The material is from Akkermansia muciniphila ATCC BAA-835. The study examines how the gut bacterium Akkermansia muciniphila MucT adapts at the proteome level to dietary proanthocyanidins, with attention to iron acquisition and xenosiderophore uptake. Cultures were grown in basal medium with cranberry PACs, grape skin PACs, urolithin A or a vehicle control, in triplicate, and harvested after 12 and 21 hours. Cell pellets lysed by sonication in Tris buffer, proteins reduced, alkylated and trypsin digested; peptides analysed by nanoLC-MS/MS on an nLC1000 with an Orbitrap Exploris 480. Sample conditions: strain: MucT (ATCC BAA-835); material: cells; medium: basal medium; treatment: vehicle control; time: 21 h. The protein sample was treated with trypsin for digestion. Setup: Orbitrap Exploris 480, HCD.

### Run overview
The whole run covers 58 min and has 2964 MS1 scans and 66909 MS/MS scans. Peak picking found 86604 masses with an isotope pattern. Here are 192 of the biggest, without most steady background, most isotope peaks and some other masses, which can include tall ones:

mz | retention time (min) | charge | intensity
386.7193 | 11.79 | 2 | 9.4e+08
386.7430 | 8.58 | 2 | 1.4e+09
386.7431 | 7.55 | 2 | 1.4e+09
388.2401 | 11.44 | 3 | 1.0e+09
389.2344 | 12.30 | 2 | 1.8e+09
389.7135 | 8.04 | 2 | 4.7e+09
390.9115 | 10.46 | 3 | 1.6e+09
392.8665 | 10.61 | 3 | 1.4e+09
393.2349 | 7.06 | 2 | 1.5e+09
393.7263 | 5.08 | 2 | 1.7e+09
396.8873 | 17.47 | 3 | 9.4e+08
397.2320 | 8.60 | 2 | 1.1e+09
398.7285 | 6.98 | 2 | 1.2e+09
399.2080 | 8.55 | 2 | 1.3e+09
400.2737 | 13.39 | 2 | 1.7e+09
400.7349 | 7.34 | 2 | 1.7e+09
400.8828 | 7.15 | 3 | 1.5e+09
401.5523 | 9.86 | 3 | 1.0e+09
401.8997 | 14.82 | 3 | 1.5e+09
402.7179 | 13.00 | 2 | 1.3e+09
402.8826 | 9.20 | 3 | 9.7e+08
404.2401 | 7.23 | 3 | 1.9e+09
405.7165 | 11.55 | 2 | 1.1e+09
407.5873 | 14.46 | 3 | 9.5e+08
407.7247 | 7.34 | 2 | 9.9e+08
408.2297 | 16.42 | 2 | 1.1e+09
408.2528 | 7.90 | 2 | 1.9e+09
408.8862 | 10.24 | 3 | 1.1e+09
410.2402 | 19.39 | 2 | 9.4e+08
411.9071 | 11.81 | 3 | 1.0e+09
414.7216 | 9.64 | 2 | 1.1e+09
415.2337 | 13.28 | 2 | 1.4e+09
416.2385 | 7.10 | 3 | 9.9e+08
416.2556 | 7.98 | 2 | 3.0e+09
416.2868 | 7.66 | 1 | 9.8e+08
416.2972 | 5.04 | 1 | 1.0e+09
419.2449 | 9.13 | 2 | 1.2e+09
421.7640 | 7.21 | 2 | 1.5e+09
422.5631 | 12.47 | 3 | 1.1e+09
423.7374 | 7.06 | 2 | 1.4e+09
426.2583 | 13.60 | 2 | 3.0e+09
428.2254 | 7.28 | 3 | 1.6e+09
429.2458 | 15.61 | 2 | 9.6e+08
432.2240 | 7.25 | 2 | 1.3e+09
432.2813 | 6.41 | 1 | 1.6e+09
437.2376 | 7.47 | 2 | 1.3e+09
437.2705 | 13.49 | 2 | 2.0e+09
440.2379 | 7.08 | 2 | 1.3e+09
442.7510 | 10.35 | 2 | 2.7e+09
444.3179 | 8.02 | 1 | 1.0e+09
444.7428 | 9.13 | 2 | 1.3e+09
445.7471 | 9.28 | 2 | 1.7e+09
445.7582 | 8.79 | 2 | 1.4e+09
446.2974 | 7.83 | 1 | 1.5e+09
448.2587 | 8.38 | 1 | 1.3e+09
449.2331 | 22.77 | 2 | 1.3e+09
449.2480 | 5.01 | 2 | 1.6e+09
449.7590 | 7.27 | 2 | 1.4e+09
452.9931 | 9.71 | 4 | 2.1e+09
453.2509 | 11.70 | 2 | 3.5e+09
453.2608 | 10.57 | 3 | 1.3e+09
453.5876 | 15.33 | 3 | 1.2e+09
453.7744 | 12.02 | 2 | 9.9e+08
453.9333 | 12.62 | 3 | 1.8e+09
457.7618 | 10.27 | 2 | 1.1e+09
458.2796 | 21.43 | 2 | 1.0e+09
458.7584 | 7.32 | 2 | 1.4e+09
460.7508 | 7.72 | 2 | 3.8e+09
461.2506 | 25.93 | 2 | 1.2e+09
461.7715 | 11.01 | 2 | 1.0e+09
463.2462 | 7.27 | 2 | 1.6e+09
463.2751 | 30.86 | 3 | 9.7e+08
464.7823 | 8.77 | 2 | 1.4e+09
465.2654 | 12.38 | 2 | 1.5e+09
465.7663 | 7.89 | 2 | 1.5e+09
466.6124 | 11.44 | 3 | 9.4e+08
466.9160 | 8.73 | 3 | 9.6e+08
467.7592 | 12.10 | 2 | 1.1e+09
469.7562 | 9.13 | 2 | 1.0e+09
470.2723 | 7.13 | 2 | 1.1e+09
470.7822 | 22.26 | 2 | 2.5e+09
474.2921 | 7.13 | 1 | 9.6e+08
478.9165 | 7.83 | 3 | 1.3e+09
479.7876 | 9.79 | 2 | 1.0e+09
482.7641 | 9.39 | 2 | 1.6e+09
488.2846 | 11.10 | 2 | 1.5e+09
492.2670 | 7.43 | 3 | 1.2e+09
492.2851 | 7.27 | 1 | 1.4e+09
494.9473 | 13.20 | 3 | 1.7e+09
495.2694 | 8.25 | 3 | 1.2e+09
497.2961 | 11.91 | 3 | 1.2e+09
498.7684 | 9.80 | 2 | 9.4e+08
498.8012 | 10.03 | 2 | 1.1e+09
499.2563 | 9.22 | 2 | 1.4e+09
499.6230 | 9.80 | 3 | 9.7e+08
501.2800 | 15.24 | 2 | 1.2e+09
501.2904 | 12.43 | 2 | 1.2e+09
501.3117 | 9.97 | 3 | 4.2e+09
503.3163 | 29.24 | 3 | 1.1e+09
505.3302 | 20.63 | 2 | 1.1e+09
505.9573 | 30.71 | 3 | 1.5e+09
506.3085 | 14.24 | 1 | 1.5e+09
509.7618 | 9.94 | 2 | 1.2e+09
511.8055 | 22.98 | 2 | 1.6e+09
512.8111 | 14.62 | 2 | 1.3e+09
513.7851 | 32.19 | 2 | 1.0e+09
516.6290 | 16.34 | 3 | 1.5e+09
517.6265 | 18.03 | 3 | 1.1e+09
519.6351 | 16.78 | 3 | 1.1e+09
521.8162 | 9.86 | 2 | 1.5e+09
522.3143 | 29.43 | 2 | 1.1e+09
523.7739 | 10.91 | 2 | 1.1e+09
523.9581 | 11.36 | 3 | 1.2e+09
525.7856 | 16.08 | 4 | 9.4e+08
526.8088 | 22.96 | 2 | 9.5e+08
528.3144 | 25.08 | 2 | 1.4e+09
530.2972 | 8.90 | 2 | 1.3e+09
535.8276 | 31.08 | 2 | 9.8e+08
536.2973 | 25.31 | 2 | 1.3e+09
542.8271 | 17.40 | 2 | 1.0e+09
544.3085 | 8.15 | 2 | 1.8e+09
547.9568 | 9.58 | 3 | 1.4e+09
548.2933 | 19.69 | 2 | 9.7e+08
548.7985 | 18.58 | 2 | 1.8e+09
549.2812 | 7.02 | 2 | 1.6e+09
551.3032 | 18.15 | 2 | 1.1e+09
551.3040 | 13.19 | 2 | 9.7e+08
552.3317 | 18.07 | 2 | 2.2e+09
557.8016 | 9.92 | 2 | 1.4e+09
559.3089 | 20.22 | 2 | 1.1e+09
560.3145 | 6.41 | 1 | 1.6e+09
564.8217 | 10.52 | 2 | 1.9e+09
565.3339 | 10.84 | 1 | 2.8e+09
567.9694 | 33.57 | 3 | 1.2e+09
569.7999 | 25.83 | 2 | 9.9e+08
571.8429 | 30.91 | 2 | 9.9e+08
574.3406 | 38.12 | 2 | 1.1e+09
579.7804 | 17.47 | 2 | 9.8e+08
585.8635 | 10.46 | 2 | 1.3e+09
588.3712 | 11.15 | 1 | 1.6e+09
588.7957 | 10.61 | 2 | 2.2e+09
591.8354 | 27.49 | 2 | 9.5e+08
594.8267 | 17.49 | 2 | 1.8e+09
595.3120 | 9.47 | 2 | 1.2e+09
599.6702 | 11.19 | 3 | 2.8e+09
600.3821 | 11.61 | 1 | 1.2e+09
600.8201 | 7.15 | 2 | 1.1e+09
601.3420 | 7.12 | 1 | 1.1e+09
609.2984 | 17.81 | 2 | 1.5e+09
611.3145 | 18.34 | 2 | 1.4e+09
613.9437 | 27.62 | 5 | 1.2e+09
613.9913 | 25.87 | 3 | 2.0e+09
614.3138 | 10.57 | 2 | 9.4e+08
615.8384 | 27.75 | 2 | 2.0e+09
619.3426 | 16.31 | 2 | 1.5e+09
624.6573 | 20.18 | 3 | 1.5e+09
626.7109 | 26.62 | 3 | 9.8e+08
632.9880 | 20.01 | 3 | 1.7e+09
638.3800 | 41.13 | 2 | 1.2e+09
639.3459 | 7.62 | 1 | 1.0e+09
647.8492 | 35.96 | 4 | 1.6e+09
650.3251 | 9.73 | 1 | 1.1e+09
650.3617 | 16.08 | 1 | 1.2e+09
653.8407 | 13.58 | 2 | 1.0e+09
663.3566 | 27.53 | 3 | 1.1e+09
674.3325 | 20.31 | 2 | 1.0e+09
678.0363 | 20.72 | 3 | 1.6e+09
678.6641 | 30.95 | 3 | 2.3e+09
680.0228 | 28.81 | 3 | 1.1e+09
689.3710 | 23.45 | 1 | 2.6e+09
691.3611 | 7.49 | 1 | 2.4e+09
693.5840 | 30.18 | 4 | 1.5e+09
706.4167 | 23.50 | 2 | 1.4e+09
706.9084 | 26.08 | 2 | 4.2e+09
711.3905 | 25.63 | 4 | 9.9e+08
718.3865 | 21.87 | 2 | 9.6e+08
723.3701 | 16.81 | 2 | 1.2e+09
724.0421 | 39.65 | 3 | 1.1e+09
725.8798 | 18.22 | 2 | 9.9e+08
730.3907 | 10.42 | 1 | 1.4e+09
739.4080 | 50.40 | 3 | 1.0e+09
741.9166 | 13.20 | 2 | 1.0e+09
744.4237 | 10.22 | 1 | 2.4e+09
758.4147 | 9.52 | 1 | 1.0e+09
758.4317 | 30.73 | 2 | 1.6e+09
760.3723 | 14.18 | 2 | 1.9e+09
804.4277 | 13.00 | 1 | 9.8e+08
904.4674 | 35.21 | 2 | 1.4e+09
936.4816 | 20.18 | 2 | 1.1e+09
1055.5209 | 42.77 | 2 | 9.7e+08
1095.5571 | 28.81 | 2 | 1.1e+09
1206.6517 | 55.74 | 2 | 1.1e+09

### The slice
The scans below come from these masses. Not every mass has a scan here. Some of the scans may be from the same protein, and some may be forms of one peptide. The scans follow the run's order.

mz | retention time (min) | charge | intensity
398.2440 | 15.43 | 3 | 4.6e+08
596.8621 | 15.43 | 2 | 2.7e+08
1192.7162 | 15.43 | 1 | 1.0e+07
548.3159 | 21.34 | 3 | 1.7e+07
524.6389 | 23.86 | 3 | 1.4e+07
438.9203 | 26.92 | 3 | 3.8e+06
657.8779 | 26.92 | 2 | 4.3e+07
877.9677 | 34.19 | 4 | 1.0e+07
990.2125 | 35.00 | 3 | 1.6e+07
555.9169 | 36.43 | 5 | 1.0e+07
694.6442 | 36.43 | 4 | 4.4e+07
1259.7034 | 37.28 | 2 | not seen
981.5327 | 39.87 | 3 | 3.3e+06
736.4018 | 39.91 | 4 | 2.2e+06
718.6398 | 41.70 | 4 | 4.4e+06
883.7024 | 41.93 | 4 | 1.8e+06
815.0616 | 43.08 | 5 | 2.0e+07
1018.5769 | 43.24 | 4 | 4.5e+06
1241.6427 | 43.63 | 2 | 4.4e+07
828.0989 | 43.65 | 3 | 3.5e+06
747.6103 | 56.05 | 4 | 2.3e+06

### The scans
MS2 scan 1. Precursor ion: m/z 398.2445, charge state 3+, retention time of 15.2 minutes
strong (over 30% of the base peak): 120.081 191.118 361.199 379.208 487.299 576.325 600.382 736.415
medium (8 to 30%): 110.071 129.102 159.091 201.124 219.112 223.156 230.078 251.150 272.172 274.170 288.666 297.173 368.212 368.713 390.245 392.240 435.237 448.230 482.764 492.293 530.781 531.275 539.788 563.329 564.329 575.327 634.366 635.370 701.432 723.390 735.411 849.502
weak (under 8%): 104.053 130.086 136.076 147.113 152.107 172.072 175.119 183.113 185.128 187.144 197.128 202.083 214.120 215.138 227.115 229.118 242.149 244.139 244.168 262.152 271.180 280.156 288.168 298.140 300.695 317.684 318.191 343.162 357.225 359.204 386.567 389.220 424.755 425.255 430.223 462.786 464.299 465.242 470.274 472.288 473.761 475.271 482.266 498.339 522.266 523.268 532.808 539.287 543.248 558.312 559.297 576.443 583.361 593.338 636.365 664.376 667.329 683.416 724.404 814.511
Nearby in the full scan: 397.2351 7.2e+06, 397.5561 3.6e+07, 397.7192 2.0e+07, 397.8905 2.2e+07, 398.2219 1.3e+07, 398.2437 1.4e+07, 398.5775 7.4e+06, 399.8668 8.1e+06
Ion assignments: [(147.113, "y1 +K"), (244.168, "y2 +P"), (487.299, "y4 +SR"), (600.382, "y5 +L"), (300.695, "y5 2+"), (701.432, "y6 +T"), (814.511, "y7 +L"), (251.150, "b2 +HI"), (379.208, "b3 +Q"), (492.293, "b4 +L"), (593.338, "b5 +T"), (297.173, "b5 2+"), (129.102, "y1-H2O"), (130.086, "y1-NH3"), (470.274, "y4-NH3"), (583.361, "y5-NH3"), (683.416, "y6-H2O"), (462.786, "y8-H2O 2+"), (361.199, "b3-H2O"), (475.271, "b4-NH3"), (575.327, "b5-H2O"), (288.168, "b5-H2O 2+"), (223.156, "a2"), (464.299, "a4"), (392.240, "prec-H2O 3+"), (183.113, "int LS-H2O"), (187.144, "int LT-CO"), (197.128, "int LT-H2O"), (201.124, "int LS"), (215.138, "int LT"), (242.149, "int IQ"), (244.139, "int SR"), (357.225, "int LSR"), (110.071, "H immonium")]
Leading candidate: HIQLTLSRPK - firm

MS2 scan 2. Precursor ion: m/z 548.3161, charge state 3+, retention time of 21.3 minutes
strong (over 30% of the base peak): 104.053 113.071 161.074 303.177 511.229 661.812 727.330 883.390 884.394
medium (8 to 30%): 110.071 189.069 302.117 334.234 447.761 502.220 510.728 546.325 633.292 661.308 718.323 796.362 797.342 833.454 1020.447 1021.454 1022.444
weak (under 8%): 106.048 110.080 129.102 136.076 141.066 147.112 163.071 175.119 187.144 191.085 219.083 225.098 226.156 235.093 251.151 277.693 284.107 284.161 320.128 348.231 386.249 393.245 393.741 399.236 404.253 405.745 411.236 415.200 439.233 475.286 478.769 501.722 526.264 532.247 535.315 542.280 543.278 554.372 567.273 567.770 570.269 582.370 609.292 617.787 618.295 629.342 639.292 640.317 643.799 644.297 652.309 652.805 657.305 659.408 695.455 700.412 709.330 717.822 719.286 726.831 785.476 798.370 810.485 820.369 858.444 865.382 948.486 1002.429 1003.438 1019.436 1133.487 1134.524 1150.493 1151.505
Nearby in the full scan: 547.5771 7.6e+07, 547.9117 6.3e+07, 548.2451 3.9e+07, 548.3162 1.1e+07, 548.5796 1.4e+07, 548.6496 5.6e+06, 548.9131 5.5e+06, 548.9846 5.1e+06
Ion assignments: [(147.112, "y1 +K"), (404.253, "y4 +SGL"), (475.286, "y5 +A"), (546.325, "y6 +A"), (659.408, "y7 +I"), (833.454, "y8 +C[+71.0371]"), (948.486, "y9 +D"), (629.342, "y12 2+ +PVL"), (386.249, "b3 +TRK"), (582.370, "b5 +PV"), (695.455, "b6 +L"), (348.231, "b6 2+"), (810.485, "b7 +D"), (405.745, "b7 2+"), (129.102, "y1-H2O")]
Leading candidate: TRKPVLDC[+71.0371]IAASGLK - tentative

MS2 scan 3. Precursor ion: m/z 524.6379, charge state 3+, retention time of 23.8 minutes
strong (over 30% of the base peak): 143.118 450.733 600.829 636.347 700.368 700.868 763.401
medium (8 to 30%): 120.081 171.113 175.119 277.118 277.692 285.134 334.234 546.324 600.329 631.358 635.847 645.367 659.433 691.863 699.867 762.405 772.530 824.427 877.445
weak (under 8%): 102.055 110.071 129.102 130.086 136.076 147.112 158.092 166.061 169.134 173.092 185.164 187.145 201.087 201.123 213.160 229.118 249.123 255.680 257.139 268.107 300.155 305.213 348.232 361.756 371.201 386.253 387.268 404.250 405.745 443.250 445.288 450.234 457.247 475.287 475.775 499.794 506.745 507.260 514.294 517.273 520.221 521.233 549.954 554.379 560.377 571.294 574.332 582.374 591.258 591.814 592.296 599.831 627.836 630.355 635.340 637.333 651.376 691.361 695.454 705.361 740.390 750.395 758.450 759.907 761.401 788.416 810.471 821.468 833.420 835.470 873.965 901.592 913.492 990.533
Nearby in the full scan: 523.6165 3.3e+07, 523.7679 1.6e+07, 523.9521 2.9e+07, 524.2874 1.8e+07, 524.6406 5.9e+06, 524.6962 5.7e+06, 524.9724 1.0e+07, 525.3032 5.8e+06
Ion assignments: [(147.112, "y1 +K"), (404.250, "y4 +SGL"), (475.287, "y5 +A"), (546.324, "y6 +A"), (877.445, "y9 +DCI"), (990.533, "y10 +L"), (386.253, "b3 +TRK"), (582.374, "b5 +PV"), (695.454, "b6 +L"), (348.232, "b6 2+"), (405.745, "b7 2+ +D"), (913.492, "b8 +C"), (457.247, "b8 2+"), (129.102, "y1-H2O"), (130.086, "y1-NH3"), (554.379, "a5")]
Leading candidate: TRKPVLDCIAASGLK - good

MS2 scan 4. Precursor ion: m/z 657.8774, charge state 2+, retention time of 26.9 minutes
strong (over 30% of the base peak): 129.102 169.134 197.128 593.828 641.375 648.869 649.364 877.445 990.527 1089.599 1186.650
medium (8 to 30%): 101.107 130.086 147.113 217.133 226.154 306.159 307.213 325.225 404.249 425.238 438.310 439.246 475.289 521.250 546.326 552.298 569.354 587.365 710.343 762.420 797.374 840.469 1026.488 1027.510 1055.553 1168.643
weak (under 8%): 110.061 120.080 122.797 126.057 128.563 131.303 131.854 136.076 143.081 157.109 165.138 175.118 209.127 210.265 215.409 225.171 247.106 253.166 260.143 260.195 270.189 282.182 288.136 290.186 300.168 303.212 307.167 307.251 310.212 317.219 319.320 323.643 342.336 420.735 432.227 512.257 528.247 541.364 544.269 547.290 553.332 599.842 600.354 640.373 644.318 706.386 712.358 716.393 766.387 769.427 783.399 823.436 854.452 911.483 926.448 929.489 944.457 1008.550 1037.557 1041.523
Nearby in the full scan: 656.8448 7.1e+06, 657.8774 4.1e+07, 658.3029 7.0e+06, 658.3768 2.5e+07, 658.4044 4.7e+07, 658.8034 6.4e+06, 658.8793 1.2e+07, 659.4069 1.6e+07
Against scan 3, the neutral mass is about 257.15 Da lighter. The peaks in common include scan 3's y1, y4, y5, y6, y9 and y10. Moved by the same mass: scan 3's b5 to 325.225 (b3 here), b6 to 438.310 (b4 here).
Ion assignments: [(147.113, "y1 +K"), (260.195, "y2 +L"), (317.219, "y3 +G"), (404.249, "y4 +S"), (475.289, "y5 +A"), (546.326, "y6 +A"), (762.420, "y8 +CI"), (877.445, "y9 +D"), (990.527, "y10 +L"), (1089.599, "y11 +V"), (1186.650, "y12 +P"), (593.828, "y12 2+"), (226.154, "b2 +KP"), (325.225, "b3 +V"), (438.310, "b4 +L"), (553.332, "b5 +D"), (769.427, "b7 +CI"), (840.469, "b8 +A"), (420.735, "b8 2+"), (1055.553, "b11 +ASG"), (1168.643, "b12 +L"), (129.102, "y1-H2O"), (130.086, "y1-NH3"), (209.127, "b2-NH3"), (307.213, "b3-H2O"), (823.436, "b8-NH3"), (1037.557, "b11-H2O"), (101.107, "a1"), (648.869, "prec-H2O 2+"), (649.364, "prec-NH3 2+"), (143.081, "int AA"), (169.134, "int PV-CO"), (197.128, "int PV"), (288.136, "int CIA"), (310.212, "int PVL"), (425.238, "int PVLD"), (528.247, "int PVLDC")]
Leading candidate: KPVLDCIAASGLK - firm

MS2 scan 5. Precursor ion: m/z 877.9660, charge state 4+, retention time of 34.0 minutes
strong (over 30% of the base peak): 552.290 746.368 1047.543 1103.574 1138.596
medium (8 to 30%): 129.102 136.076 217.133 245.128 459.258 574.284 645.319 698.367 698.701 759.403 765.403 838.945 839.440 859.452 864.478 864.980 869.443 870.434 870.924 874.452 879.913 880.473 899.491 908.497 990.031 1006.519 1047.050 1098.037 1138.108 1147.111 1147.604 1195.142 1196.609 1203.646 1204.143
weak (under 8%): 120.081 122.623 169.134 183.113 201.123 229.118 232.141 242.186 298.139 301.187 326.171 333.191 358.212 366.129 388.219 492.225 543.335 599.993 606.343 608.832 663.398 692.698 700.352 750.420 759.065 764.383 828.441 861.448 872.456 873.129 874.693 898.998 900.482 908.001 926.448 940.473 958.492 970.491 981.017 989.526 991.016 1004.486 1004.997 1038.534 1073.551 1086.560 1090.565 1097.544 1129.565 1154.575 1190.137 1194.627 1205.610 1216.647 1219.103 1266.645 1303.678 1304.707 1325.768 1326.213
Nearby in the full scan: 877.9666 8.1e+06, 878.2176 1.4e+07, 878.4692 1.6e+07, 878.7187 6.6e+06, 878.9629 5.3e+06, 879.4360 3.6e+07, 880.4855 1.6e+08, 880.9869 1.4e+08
Ion assignments: [(301.187, "y3 +GPK"), (388.219, "y4 +S"), (459.258, "y5 +A"), (574.284, "y6 +D"), (645.319, "y7 +A"), (746.368, "y8 +T"), (859.452, "y9 +I"), (1006.519, "y10 +F"), (1103.574, "y11 +P"), (552.290, "y11 2+"), (1216.647, "y12 +L"), (608.832, "y12 2+"), (1303.678, "y13 +S"), (242.186, "b2 +IK"), (700.352, "b6"), (828.441, "b7 +K"), (899.491, "b8 +A"), (606.343, "b11 2+ +KIA"), (864.478, "b16 2+"), (908.001, "b17 2+ +S"), (989.526, "b18 2+ +Y"), (1047.050, "b19 2+ +D"), (698.367, "b19 3+"), (1147.111, "b21 2+ +IS"), (1203.646, "b22 2+ +L"), (129.102, "y1-H2O"), (1086.560, "y11-NH3"), (838.945, "y16-H2O 2+"), (898.998, "b17-H2O 2+"), (981.017, "b18-NH3 2+"), (1038.534, "b19-NH3 2+"), (1138.108, "b21-H2O 2+"), (1138.596, "b21-NH3 2+"), (1194.627, "b22-H2O 2+"), (1195.142, "b22-NH3 2+"), (183.113, "int LS-H2O"), (201.123, "int LS"), (217.133, "int PF-CO"), (229.118, "int DI"), (245.128, "int PF"), (358.212, "int LPF"), (366.129, "int SYD"), (120.081, "F immonium"), (136.076, "Y immonium"), (698.701, "b19 3+ 13C"), (839.440, "y16-H2O 2+ 13C"), (864.980, "b16 2+ 13C"), (908.497, "b17 2+ 13C"), (990.031, "b18 2+ 13C"), (1047.543, "b19 2+ 13C"), (1147.604, "b21 2+ 13C")]
Leading candidate: IKEEAEKAKIALSSTQSYDISLPFITADASGPK - firm

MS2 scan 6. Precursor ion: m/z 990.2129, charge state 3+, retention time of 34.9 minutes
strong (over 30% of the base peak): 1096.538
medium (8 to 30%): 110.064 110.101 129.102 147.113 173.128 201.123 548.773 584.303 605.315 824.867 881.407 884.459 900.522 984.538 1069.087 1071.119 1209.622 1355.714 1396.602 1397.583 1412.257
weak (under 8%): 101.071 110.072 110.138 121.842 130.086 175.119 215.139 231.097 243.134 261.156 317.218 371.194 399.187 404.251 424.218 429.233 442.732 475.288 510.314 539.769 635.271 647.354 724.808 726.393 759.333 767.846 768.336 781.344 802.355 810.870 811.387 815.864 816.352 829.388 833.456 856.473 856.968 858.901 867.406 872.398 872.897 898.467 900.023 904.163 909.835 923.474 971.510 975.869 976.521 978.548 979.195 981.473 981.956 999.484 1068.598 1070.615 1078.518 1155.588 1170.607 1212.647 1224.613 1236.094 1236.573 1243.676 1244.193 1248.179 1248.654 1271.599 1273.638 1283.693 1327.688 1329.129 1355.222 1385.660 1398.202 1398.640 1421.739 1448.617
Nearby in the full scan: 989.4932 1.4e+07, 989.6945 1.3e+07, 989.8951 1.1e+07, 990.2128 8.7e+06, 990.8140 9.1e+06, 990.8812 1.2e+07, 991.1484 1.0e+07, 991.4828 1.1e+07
Ion assignments: [(147.113, "y1 +K"), (317.218, "y3 +GL"), (404.251, "y4 +S"), (475.288, "y5 +A"), (833.456, "y8 +C[+71.0371]IA"), (900.023, "y16 2+"), (1070.615, "y19 2+ +LLD"), (243.134, "b2 +LE"), (371.194, "b3 +Q"), (829.388, "b7"), (1170.607, "b10 +LLD"), (856.473, "b14 2+"), (1068.598, "b18 2+"), (1355.222, "b24 2+"), (129.102, "y1-H2O"), (130.086, "y1-NH3"), (811.387, "b7-H2O"), (215.139, "a2"), (984.538, "prec-NH3 3+"), (101.071, "Q immonium"), (856.968, "b14 2+ 13C"), (900.522, "y16 2+ 13C"), (1071.119, "y19 2+ 13C"), (1355.714, "b24 2+ 13C")]
Leading candidate: LEQLTEDLLDRTRKPVLDC[+71.0371]IAASGLK - tentative

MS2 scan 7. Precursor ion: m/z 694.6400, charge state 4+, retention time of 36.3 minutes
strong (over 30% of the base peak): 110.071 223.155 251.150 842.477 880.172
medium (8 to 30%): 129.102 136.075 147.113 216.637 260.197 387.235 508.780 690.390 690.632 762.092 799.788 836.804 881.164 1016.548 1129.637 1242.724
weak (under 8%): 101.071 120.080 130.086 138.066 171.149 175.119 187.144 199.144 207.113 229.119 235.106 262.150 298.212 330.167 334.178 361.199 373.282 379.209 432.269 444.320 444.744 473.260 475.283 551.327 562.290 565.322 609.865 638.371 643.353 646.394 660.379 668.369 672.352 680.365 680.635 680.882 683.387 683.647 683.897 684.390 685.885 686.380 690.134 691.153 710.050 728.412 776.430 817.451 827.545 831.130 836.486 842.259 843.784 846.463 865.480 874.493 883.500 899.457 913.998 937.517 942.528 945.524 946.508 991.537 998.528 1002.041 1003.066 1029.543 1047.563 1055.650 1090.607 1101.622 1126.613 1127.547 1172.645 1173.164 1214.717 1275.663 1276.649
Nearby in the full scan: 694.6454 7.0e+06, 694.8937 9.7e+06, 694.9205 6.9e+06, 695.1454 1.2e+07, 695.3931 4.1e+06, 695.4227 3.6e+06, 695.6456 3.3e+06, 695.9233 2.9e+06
Ion assignments: [(175.119, "y1 +R"), (432.269, "y3 +RT"), (216.637, "y3 2+"), (660.379, "y5 +LD"), (387.235, "y6 2+ +L"), (444.744, "y7 2+ +D"), (680.365, "y11 2+"), (865.480, "y14 2+ +KLE"), (913.998, "y15 2+ +P"), (728.412, "y18 3+ +LSR"), (762.092, "y19 3+ +T"), (799.788, "y20 3+ +L"), (842.477, "y21 3+ +Q"), (880.172, "y22 3+ +I"), (251.150, "b2 +HI"), (379.209, "b3 +Q"), (475.283, "b8 2+"), (1002.041, "b17 2+"), (668.369, "b17 3+"), (1172.645, "b20 2+ +LLD"), (643.353, "y5-NH3"), (361.199, "b3-H2O"), (776.430, "b7-NH3"), (223.155, "a2"), (690.134, "prec-H2O 4+"), (690.390, "prec-NH3 4+"), (229.119, "int DL"), (101.071, "Q immonium"), (110.071, "H immonium")]
Leading candidate: HIQLTLSRPKLEQLTEDLLDRTR - firm

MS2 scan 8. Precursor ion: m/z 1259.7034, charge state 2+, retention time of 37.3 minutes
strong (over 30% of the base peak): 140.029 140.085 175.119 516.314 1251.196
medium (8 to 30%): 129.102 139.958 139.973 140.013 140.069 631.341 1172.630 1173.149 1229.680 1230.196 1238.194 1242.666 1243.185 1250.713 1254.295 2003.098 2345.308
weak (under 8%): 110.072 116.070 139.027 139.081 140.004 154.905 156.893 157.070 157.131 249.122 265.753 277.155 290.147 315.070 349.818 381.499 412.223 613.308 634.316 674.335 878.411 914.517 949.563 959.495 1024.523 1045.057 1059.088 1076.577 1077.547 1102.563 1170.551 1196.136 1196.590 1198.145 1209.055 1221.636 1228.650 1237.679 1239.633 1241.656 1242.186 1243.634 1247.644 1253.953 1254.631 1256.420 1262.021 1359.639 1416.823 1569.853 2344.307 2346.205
Ion assignments: [(175.119, "y1 +R"), (290.147, "y2 +D"), (516.314, "y4 +LL"), (631.341, "y5 +D"), (1102.563, "y9"), (1569.853, "y13"), (949.563, "b8"), (1416.823, "b12"), (2003.098, "b17"), (2344.307, "b20 +LLD"), (1172.630, "b20 2+"), (1250.713, "prec-H2O 2+"), (1251.196, "prec-NH3 2+"), (110.072, "H immonium"), (2345.308, "b20 13C")]
Leading candidate: HIQLTLSRPKLEQLTEDLLDR - good

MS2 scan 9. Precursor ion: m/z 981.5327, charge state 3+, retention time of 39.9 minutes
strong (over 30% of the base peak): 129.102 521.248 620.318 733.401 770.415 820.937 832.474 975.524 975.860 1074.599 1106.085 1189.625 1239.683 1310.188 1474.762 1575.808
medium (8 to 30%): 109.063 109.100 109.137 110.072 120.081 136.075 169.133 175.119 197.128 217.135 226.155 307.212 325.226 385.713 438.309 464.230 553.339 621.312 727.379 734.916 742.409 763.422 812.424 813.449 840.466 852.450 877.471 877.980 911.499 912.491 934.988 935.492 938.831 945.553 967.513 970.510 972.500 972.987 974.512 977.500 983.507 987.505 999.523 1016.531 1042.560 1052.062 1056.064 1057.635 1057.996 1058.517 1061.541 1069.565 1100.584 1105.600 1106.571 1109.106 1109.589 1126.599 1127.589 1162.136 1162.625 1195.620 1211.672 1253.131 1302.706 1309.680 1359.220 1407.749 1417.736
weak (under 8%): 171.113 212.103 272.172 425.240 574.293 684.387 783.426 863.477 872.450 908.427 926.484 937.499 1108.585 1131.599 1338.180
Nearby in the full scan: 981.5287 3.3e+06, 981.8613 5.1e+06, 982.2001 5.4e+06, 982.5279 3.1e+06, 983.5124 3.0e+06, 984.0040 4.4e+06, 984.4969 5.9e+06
Relative to scan 4, this peptide measures about 1627.84 Da heavier. The peaks in common include scan 4's b2, b3, b4 and b5. Moved by the same mass, divided by the ion's charge: scan 4's y12 2+ to 1407.749 (y27 2+ here).
Ion assignments: [(175.119, "y1 +R"), (464.230, "y4 +GMT"), (521.248, "y5 +G"), (620.318, "y6 +V"), (733.401, "y7 +L"), (832.474, "y8 +V"), (945.553, "y9 +L"), (1074.599, "y10 +E"), (1189.625, "y11 +D"), (1302.706, "y12 +I"), (1417.736, "y13 +D"), (1474.762, "y14 +G"), (1575.808, "y15 +T"), (852.450, "y16 2+ +K"), (937.499, "y18 2+ +GL"), (1016.531, "y20 2+ +AS"), (1052.062, "y21 2+ +A"), (1108.585, "y22 2+ +I"), (1195.620, "y23 2+ +C[+71.0371]"), (1253.131, "y24 2+ +D"), (1309.680, "y25 2+ +L"), (1359.220, "y26 2+ +V"), (1407.749, "y27 2+ +P"), (938.831, "y27 3+"), (226.155, "b2 +KP"), (325.226, "b3 +V"), (438.309, "b4 +L"), (553.339, "b5 +D"), (727.379, "b6 +C[+71.0371]"), (840.466, "b7 +I"), (911.499, "b8 +A"), (1069.565, "b10 +AS"), (1126.599, "b11 +G"), (1239.683, "b12 +L"), (684.387, "b13 2+ +K"), (734.916, "b14 2+ +T"), (763.422, "b15 2+ +G"), (820.937, "b16 2+ +D"), (877.471, "b17 2+ +I"), (934.988, "b18 2+ +D"), (999.523, "b19 2+ +E"), (1056.064, "b20 2+ +L"), (1105.600, "b21 2+ +V"), (1162.136, "b22 2+ +L"), (1211.672, "b23 2+ +V"), (972.500, "y19-NH3 2+"), (307.212, "b3-H2O"), (812.424, "b16-NH3 2+"), (926.484, "b18-NH3 2+"), (975.524, "prec-H2O 3+"), (975.860, "prec-NH3 3+"), (169.133, "int PV-CO"), (171.113, "int GL"), (197.128, "int PV"), (425.240, "int PVLD"), (877.980, "b17 2+ 13C"), (935.492, "b18 2+ 13C"), (1310.188, "y25 2+ 13C")]
Leading candidate: KPVLDC[+71.0371]IAASGLKTGDIDELVLVGGMTR - good

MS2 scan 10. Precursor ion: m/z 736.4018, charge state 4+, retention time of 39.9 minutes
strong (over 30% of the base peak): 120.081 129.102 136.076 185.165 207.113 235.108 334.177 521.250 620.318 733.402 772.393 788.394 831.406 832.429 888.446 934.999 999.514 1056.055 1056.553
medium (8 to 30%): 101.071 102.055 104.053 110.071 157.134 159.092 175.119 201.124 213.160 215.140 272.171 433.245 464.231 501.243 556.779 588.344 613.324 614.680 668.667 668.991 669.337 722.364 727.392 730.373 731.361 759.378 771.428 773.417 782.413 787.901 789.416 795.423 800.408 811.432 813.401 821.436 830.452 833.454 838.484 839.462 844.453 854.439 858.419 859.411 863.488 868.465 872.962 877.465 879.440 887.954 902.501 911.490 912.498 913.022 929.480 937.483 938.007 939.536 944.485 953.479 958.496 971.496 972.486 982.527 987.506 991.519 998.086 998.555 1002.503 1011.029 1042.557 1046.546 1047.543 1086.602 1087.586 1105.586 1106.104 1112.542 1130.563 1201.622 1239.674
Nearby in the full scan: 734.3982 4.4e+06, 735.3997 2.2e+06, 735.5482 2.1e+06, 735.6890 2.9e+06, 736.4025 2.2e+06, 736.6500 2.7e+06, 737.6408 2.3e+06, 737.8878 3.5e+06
The same neutral mass as scan 9, in a different charge state and at about the same time. Shared peaks include scan 9's b19 2+, b20 2+, b21 2+, y1, y4, y5, y6 and y7.
Ion assignments: [(175.119, "y1 +R"), (464.231, "y4 +GMT"), (521.250, "y5 +G"), (620.318, "y6 +V"), (733.402, "y7 +L"), (788.394, "y15 2+"), (727.392, "b6"), (911.490, "b8 +IA"), (982.527, "b9 +A"), (1239.674, "b12 +SGL"), (877.465, "b17 2+"), (934.999, "b18 2+ +D"), (999.514, "b19 2+ +E"), (1056.055, "b20 2+ +L"), (1105.586, "b21 2+ +V"), (868.465, "b17-H2O 2+"), (1047.543, "b20-NH3 2+"), (102.055, "E immonium"), (104.053, "M immonium"), (1056.553, "b20 2+ 13C")]
Leading candidate: KPVLDC[+71.0371]IAASGLKTGDIDELVLVGGMTR - fair

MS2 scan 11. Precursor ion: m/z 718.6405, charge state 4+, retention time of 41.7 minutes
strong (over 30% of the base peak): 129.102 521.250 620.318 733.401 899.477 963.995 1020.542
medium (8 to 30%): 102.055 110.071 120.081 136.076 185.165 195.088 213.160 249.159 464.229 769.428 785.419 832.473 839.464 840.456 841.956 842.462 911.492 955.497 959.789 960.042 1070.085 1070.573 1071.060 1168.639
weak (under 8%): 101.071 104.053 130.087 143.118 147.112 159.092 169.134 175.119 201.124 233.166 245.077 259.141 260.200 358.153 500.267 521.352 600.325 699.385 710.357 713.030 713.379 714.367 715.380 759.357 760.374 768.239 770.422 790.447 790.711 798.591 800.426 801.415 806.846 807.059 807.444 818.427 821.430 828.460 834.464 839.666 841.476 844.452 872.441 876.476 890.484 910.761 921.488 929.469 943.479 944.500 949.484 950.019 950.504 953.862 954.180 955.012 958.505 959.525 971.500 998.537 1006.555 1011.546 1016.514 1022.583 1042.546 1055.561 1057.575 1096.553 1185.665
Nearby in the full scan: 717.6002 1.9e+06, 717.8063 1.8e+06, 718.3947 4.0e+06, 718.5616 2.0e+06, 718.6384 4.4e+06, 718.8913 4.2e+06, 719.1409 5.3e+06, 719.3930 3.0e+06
Against scan 9, the neutral mass is about 71.04 Da lighter. Recurring here: that scan's y1, y4, y5, y6, y7 and y8. Shifted by that mass: scan 9's b7 to 769.428, b8 to 840.456, b10 to 998.537, b11 to 1055.561, b12 to 1168.639.
Ion assignments: [(175.119, "y1 +R"), (464.229, "y4 +GMT"), (521.250, "y5 +G"), (620.318, "y6 +V"), (733.401, "y7 +L"), (832.473, "y8 +V"), (769.428, "b7"), (840.456, "b8 +A"), (911.492, "b9 +A"), (998.537, "b10 +S"), (1055.561, "b11 +G"), (1168.639, "b12 +L"), (699.385, "b14 2+ +KT"), (785.419, "b16 2+ +GD"), (841.956, "b17 2+ +I"), (899.477, "b18 2+ +D"), (963.995, "b19 2+ +E"), (1020.542, "b20 2+ +L"), (1070.085, "b21 2+ +V"), (259.141, "y2-NH3"), (715.380, "y7-H2O"), (1057.575, "y10-NH3"), (890.484, "b18-H2O 2+"), (955.497, "b19-NH3 2+"), (1011.546, "b20-H2O 2+"), (185.165, "int VL-CO"), (213.160, "int VL"), (245.077, "int DE"), (102.055, "E immonium"), (104.053, "M immonium"), (842.462, "b17 2+ 13C")]
Leading candidate: KPVLDCIAASGLKTGDIDELVLVGGMTR - firm

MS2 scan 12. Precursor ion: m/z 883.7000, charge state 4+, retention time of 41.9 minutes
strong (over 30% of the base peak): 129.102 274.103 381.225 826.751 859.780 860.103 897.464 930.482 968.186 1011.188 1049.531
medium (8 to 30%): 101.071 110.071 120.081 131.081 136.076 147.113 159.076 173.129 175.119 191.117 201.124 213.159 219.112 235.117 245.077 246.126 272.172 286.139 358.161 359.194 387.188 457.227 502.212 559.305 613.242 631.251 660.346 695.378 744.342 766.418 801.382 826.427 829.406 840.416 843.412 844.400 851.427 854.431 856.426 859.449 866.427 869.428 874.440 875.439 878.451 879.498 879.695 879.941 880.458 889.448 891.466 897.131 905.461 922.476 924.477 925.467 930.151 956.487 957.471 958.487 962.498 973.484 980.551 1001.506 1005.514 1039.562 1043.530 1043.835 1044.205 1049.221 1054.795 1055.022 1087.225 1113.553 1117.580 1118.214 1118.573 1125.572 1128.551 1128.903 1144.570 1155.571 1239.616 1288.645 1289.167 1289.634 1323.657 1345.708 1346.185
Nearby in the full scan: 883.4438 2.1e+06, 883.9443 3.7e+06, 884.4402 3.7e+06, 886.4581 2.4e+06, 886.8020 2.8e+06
Ion assignments: [(147.113, "y1 +K"), (381.225, "y3 +PH"), (191.117, "y3 2+"), (695.378, "y6 +GKE"), (766.418, "y7 +A"), (879.498, "y8 +L"), (980.551, "y9 +T"), (559.305, "y10 2+ +H"), (660.346, "y12 2+ +MA"), (922.476, "y17 2+"), (1288.645, "y24 2+"), (859.449, "y24 3+"), (897.131, "y25 3+ +L"), (930.151, "y26 3+ +V"), (159.076, "b2 +TG"), (274.103, "b3 +D"), (387.188, "b4 +I"), (502.212, "b5 +D"), (631.251, "b6 +E"), (744.342, "b7 +L"), (843.412, "b8 +V"), (956.487, "b9 +L"), (851.427, "b24 3+"), (129.102, "y1-H2O"), (613.242, "b6-H2O"), (131.081, "a2"), (359.194, "a4"), (286.139, "int GDI"), (358.161, "int IDE"), (457.227, "int DELV"), (101.071, "Q immonium"), (110.071, "H immonium"), (859.780, "y24 3+ 13C")]
Leading candidate: TGDIDELVLVGGMTRMPAVQEMAHTLAGKEPHK - firm

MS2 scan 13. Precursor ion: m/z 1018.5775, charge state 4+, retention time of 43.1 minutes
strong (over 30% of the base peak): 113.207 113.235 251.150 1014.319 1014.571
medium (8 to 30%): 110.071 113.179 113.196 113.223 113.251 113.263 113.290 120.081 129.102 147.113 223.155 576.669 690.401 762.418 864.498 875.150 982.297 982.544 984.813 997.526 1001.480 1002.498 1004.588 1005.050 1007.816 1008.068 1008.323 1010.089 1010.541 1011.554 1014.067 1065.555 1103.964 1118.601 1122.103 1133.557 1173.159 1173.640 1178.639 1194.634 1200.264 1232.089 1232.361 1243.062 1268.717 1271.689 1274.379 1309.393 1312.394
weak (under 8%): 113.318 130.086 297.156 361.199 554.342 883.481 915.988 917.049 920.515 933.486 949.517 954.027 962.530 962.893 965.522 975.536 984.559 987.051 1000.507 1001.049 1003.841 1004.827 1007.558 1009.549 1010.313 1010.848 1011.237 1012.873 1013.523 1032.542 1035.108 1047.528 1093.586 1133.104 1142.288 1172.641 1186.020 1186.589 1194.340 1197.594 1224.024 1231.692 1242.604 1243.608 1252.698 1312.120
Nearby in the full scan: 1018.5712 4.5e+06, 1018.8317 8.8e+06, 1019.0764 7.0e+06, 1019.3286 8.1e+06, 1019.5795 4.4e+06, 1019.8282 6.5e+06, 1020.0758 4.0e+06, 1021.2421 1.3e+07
Relative to scan 7, the neutral mass is about 1295.75 Da heavier. The peaks in common include that scan's b2 and b20 2+. Shifted by that mass, divided by the ion's charge: that scan's y3 2+ to 864.498 (y16 2+ here), y20 3+ to 1231.692 (y33 3+ here), y21 3+ to 1274.379 (y34 3+ here).
Ion assignments: [(147.113, "y1 +K"), (762.418, "y8"), (864.498, "y16 2+"), (576.669, "y16 3+"), (690.401, "y19 3+ +LLD"), (1231.692, "y33 3+"), (1274.379, "y34 3+ +Q"), (251.150, "b2 +HI"), (1172.641, "b20 2+"), (1103.964, "b28 3+"), (129.102, "y1-H2O"), (130.086, "y1-NH3"), (361.199, "b3-H2O"), (223.155, "a2"), (1014.067, "prec-H2O 4+"), (1014.319, "prec-NH3 4+"), (110.071, "H immonium"), (1014.571, "prec-NH3 4+ 13C")]
Leading candidate: HIQLTLSRPKLEQLTEDLLDRTRKPVLDCIAASGLK - tentative

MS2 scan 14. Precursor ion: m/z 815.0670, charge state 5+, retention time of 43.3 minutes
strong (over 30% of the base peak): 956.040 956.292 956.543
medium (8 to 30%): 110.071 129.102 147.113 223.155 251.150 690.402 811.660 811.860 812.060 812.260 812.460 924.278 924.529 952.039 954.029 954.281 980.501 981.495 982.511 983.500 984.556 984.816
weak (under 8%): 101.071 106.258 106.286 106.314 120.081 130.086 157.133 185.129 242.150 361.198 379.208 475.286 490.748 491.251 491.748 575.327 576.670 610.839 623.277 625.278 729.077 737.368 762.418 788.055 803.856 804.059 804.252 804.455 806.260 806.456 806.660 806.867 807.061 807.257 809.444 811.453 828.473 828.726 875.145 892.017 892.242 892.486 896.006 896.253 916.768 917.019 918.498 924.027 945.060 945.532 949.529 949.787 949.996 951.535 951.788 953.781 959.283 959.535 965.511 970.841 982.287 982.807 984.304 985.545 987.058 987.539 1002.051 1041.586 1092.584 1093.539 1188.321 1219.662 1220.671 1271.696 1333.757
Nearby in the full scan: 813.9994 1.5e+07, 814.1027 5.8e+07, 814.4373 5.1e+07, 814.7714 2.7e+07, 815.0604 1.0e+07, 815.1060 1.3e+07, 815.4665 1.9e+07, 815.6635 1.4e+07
Against scan 7, this peptide measures about 1295.77 Da heavier. Shared peaks include scan 7's b2, b3 and b17 2+.
Ion assignments: [(147.113, "y1 +K"), (475.286, "y5"), (762.418, "y8 +CIA"), (576.670, "y16 3+"), (690.402, "y19 3+ +LLD"), (1041.586, "y28 3+"), (251.150, "b2 +HI"), (379.208, "b3 +Q"), (1002.051, "b17 2+"), (129.102, "y1-H2O"), (130.086, "y1-NH3"), (361.198, "b3-H2O"), (575.327, "b5-H2O"), (223.155, "a2"), (811.453, "prec-H2O 5+"), (811.660, "prec-NH3 5+"), (101.071, "Q immonium"), (110.071, "H immonium"), (811.860, "prec-NH3 5+ 13C"), (812.060, "prec-NH3 5+ 13C2"), (812.260, "prec-NH3 5+ 13C3")]
Leading candidate: HIQLTLSRPKLEQLTEDLLDRTRKPVLDCIAASGLK - tentative

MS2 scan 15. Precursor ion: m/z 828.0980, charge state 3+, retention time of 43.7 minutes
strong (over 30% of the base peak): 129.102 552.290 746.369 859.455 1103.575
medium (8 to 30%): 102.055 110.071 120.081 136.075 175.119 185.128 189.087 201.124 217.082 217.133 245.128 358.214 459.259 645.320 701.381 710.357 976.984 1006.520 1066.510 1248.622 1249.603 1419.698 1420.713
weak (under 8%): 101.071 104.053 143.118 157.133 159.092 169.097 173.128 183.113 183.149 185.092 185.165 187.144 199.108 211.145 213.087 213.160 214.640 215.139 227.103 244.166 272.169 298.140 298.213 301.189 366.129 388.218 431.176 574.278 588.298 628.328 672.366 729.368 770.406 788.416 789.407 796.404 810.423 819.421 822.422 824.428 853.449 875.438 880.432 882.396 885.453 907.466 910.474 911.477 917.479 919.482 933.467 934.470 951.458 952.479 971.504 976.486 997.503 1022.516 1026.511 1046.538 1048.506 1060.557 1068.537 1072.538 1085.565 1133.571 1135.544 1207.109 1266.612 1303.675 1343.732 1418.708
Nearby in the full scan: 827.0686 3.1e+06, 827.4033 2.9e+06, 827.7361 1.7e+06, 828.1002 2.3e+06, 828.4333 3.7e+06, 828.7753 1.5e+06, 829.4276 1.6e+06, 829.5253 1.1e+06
Against scan 5, the neutral mass is about 1026.56 Da lighter. Shared peaks include that scan's y6, y7, y8, y9, y10, y11, y11 2+ and y13.
Ion assignments: [(244.166, "y2 +PK"), (301.189, "y3 +G"), (388.218, "y4 +S"), (459.259, "y5 +A"), (574.278, "y6 +D"), (645.320, "y7 +A"), (746.369, "y8 +T"), (859.455, "y9 +I"), (1006.520, "y10 +F"), (1103.575, "y11 +P"), (552.290, "y11 2+"), (1303.675, "y13 +SL"), (185.128, "b2 +IA"), (298.213, "b3 +L"), (701.381, "b7"), (788.416, "b8 +S"), (1066.510, "b10 +YD"), (1266.612, "b12 +IS"), (129.102, "y1-H2O"), (1085.565, "y11-H2O"), (997.503, "y19-NH3 2+"), (770.406, "b8-H2O"), (933.467, "b9-H2O"), (1048.506, "b10-H2O"), (1248.622, "b12-H2O"), (1249.603, "b12-NH3"), (157.133, "a2"), (822.422, "prec-NH3 3+"), (173.128, "int LS-CO"), (183.113, "int LS-H2O"), (183.149, "int LP-CO"), (187.144, "int IT-CO"), (189.087, "int ST"), (201.124, "int LS"), (211.145, "int LP"), (215.139, "int IT"), (217.133, "int PF-CO"), (245.128, "int PF"), (358.214, "int LPF"), (366.129, "int SYD"), (101.071, "Q immonium"), (120.081, "F immonium"), (136.075, "Y immonium"), (934.470, "b9-H2O 13C")]
Leading candidate: IALSSTQSYDISLPFITADASGPK - firm

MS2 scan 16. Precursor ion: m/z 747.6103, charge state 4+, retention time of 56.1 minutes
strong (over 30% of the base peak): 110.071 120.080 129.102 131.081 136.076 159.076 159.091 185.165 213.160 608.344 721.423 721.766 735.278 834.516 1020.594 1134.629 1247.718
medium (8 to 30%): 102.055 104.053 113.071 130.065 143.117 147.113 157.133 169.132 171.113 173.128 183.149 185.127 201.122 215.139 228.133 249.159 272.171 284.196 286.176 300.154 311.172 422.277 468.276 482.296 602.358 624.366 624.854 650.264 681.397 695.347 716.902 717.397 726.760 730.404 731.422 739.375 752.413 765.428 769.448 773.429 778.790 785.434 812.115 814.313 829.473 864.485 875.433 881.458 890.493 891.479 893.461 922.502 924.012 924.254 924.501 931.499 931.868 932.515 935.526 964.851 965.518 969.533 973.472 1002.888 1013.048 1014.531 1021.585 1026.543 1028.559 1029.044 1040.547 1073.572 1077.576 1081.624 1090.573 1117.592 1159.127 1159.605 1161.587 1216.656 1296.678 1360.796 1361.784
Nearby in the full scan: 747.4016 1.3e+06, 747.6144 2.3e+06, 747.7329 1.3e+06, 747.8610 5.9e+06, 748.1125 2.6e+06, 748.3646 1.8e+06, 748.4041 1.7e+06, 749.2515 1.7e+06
Ion assignments: [(147.113, "y1 +K"), (422.277, "y3 +FK"), (608.344, "y5 +GE"), (721.423, "y6 +I"), (834.516, "y7 +I"), (1020.594, "y8 +W"), (1134.629, "y9 +N"), (1247.718, "y10 +I"), (624.366, "y10 2+"), (1360.796, "y11 +I"), (773.429, "y13 2+ +NA"), (924.012, "y15 2+ +WD"), (159.076, "b2 +AS"), (721.766, "b14 2+"), (778.790, "b15 2+ +N"), (814.313, "b16 2+ +A"), (129.102, "y1-H2O"), (1117.592, "y9-NH3"), (131.081, "a2"), (228.133, "int LGG"), (284.196, "int IIG"), (300.154, "int IGE"), (102.055, "E immonium"), (110.071, "H immonium"), (120.080, "F immonium"), (159.091, "W immonium")]
Leading candidate: ASDGDTHLGGDDWDNAIINWIIGEFKK - firm

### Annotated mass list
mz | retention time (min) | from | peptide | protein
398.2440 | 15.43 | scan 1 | HIQLTLSRPK | dnaK
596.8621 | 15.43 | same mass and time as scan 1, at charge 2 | HIQLTLSRPK | dnaK
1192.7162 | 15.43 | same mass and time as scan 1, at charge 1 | HIQLTLSRPK | dnaK
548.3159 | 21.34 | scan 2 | TRKPVLDC[+71.0371]IAASGLK (only a guess) | dnaK, if the peptide is right
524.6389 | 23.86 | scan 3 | TRKPVLDCIAASGLK | dnaK
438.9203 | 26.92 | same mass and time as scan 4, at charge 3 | KPVLDCIAASGLK | dnaK
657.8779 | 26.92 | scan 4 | KPVLDCIAASGLK | dnaK
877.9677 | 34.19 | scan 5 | IKEEAEKAKIALSSTQSYDISLPFITADASGPK | dnaK
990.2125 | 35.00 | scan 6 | LEQLTEDLLDRTRKPVLDC[+71.0371]IAASGLK (only a guess) | dnaK, if the peptide is right
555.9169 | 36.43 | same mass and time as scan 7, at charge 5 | HIQLTLSRPKLEQLTEDLLDRTR | dnaK
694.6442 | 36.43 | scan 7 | HIQLTLSRPKLEQLTEDLLDRTR | dnaK
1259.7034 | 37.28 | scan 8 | HIQLTLSRPKLEQLTEDLLDR | dnaK
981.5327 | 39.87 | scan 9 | KPVLDC[+71.0371]IAASGLKTGDIDELVLVGGMTR | dnaK
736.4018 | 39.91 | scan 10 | KPVLDC[+71.0371]IAASGLKTGDIDELVLVGGMTR (uncertain) | dnaK, if the peptide is right
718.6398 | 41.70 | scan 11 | KPVLDCIAASGLKTGDIDELVLVGGMTR | dnaK
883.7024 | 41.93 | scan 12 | TGDIDELVLVGGMTRMPAVQEMAHTLAGKEPHK | dnaK
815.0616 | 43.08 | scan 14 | HIQLTLSRPKLEQLTEDLLDRTRKPVLDCIAASGLK (uncertain) | dnaK, if the peptide is right
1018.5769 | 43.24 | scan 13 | HIQLTLSRPKLEQLTEDLLDRTRKPVLDCIAASGLK (uncertain) | dnaK, if the peptide is right
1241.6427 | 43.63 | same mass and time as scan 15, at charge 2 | IALSSTQSYDISLPFITADASGPK | dnaK
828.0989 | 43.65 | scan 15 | IALSSTQSYDISLPFITADASGPK | dnaK
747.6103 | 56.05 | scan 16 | ASDGDTHLGGDDWDNAIINWIIGEFKK | dnaK

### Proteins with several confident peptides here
- Scans 1, 3, 4, 5, 7, 8, 9, 11, 12, 15 and 16: 10 peptides of Chaperone protein DnaK (dnaK, B2UKV6). These scans cover residues 217-243 and 259-360 of its 642 residues. Scans 2, 6, 10, 13 and 14 may belong here too.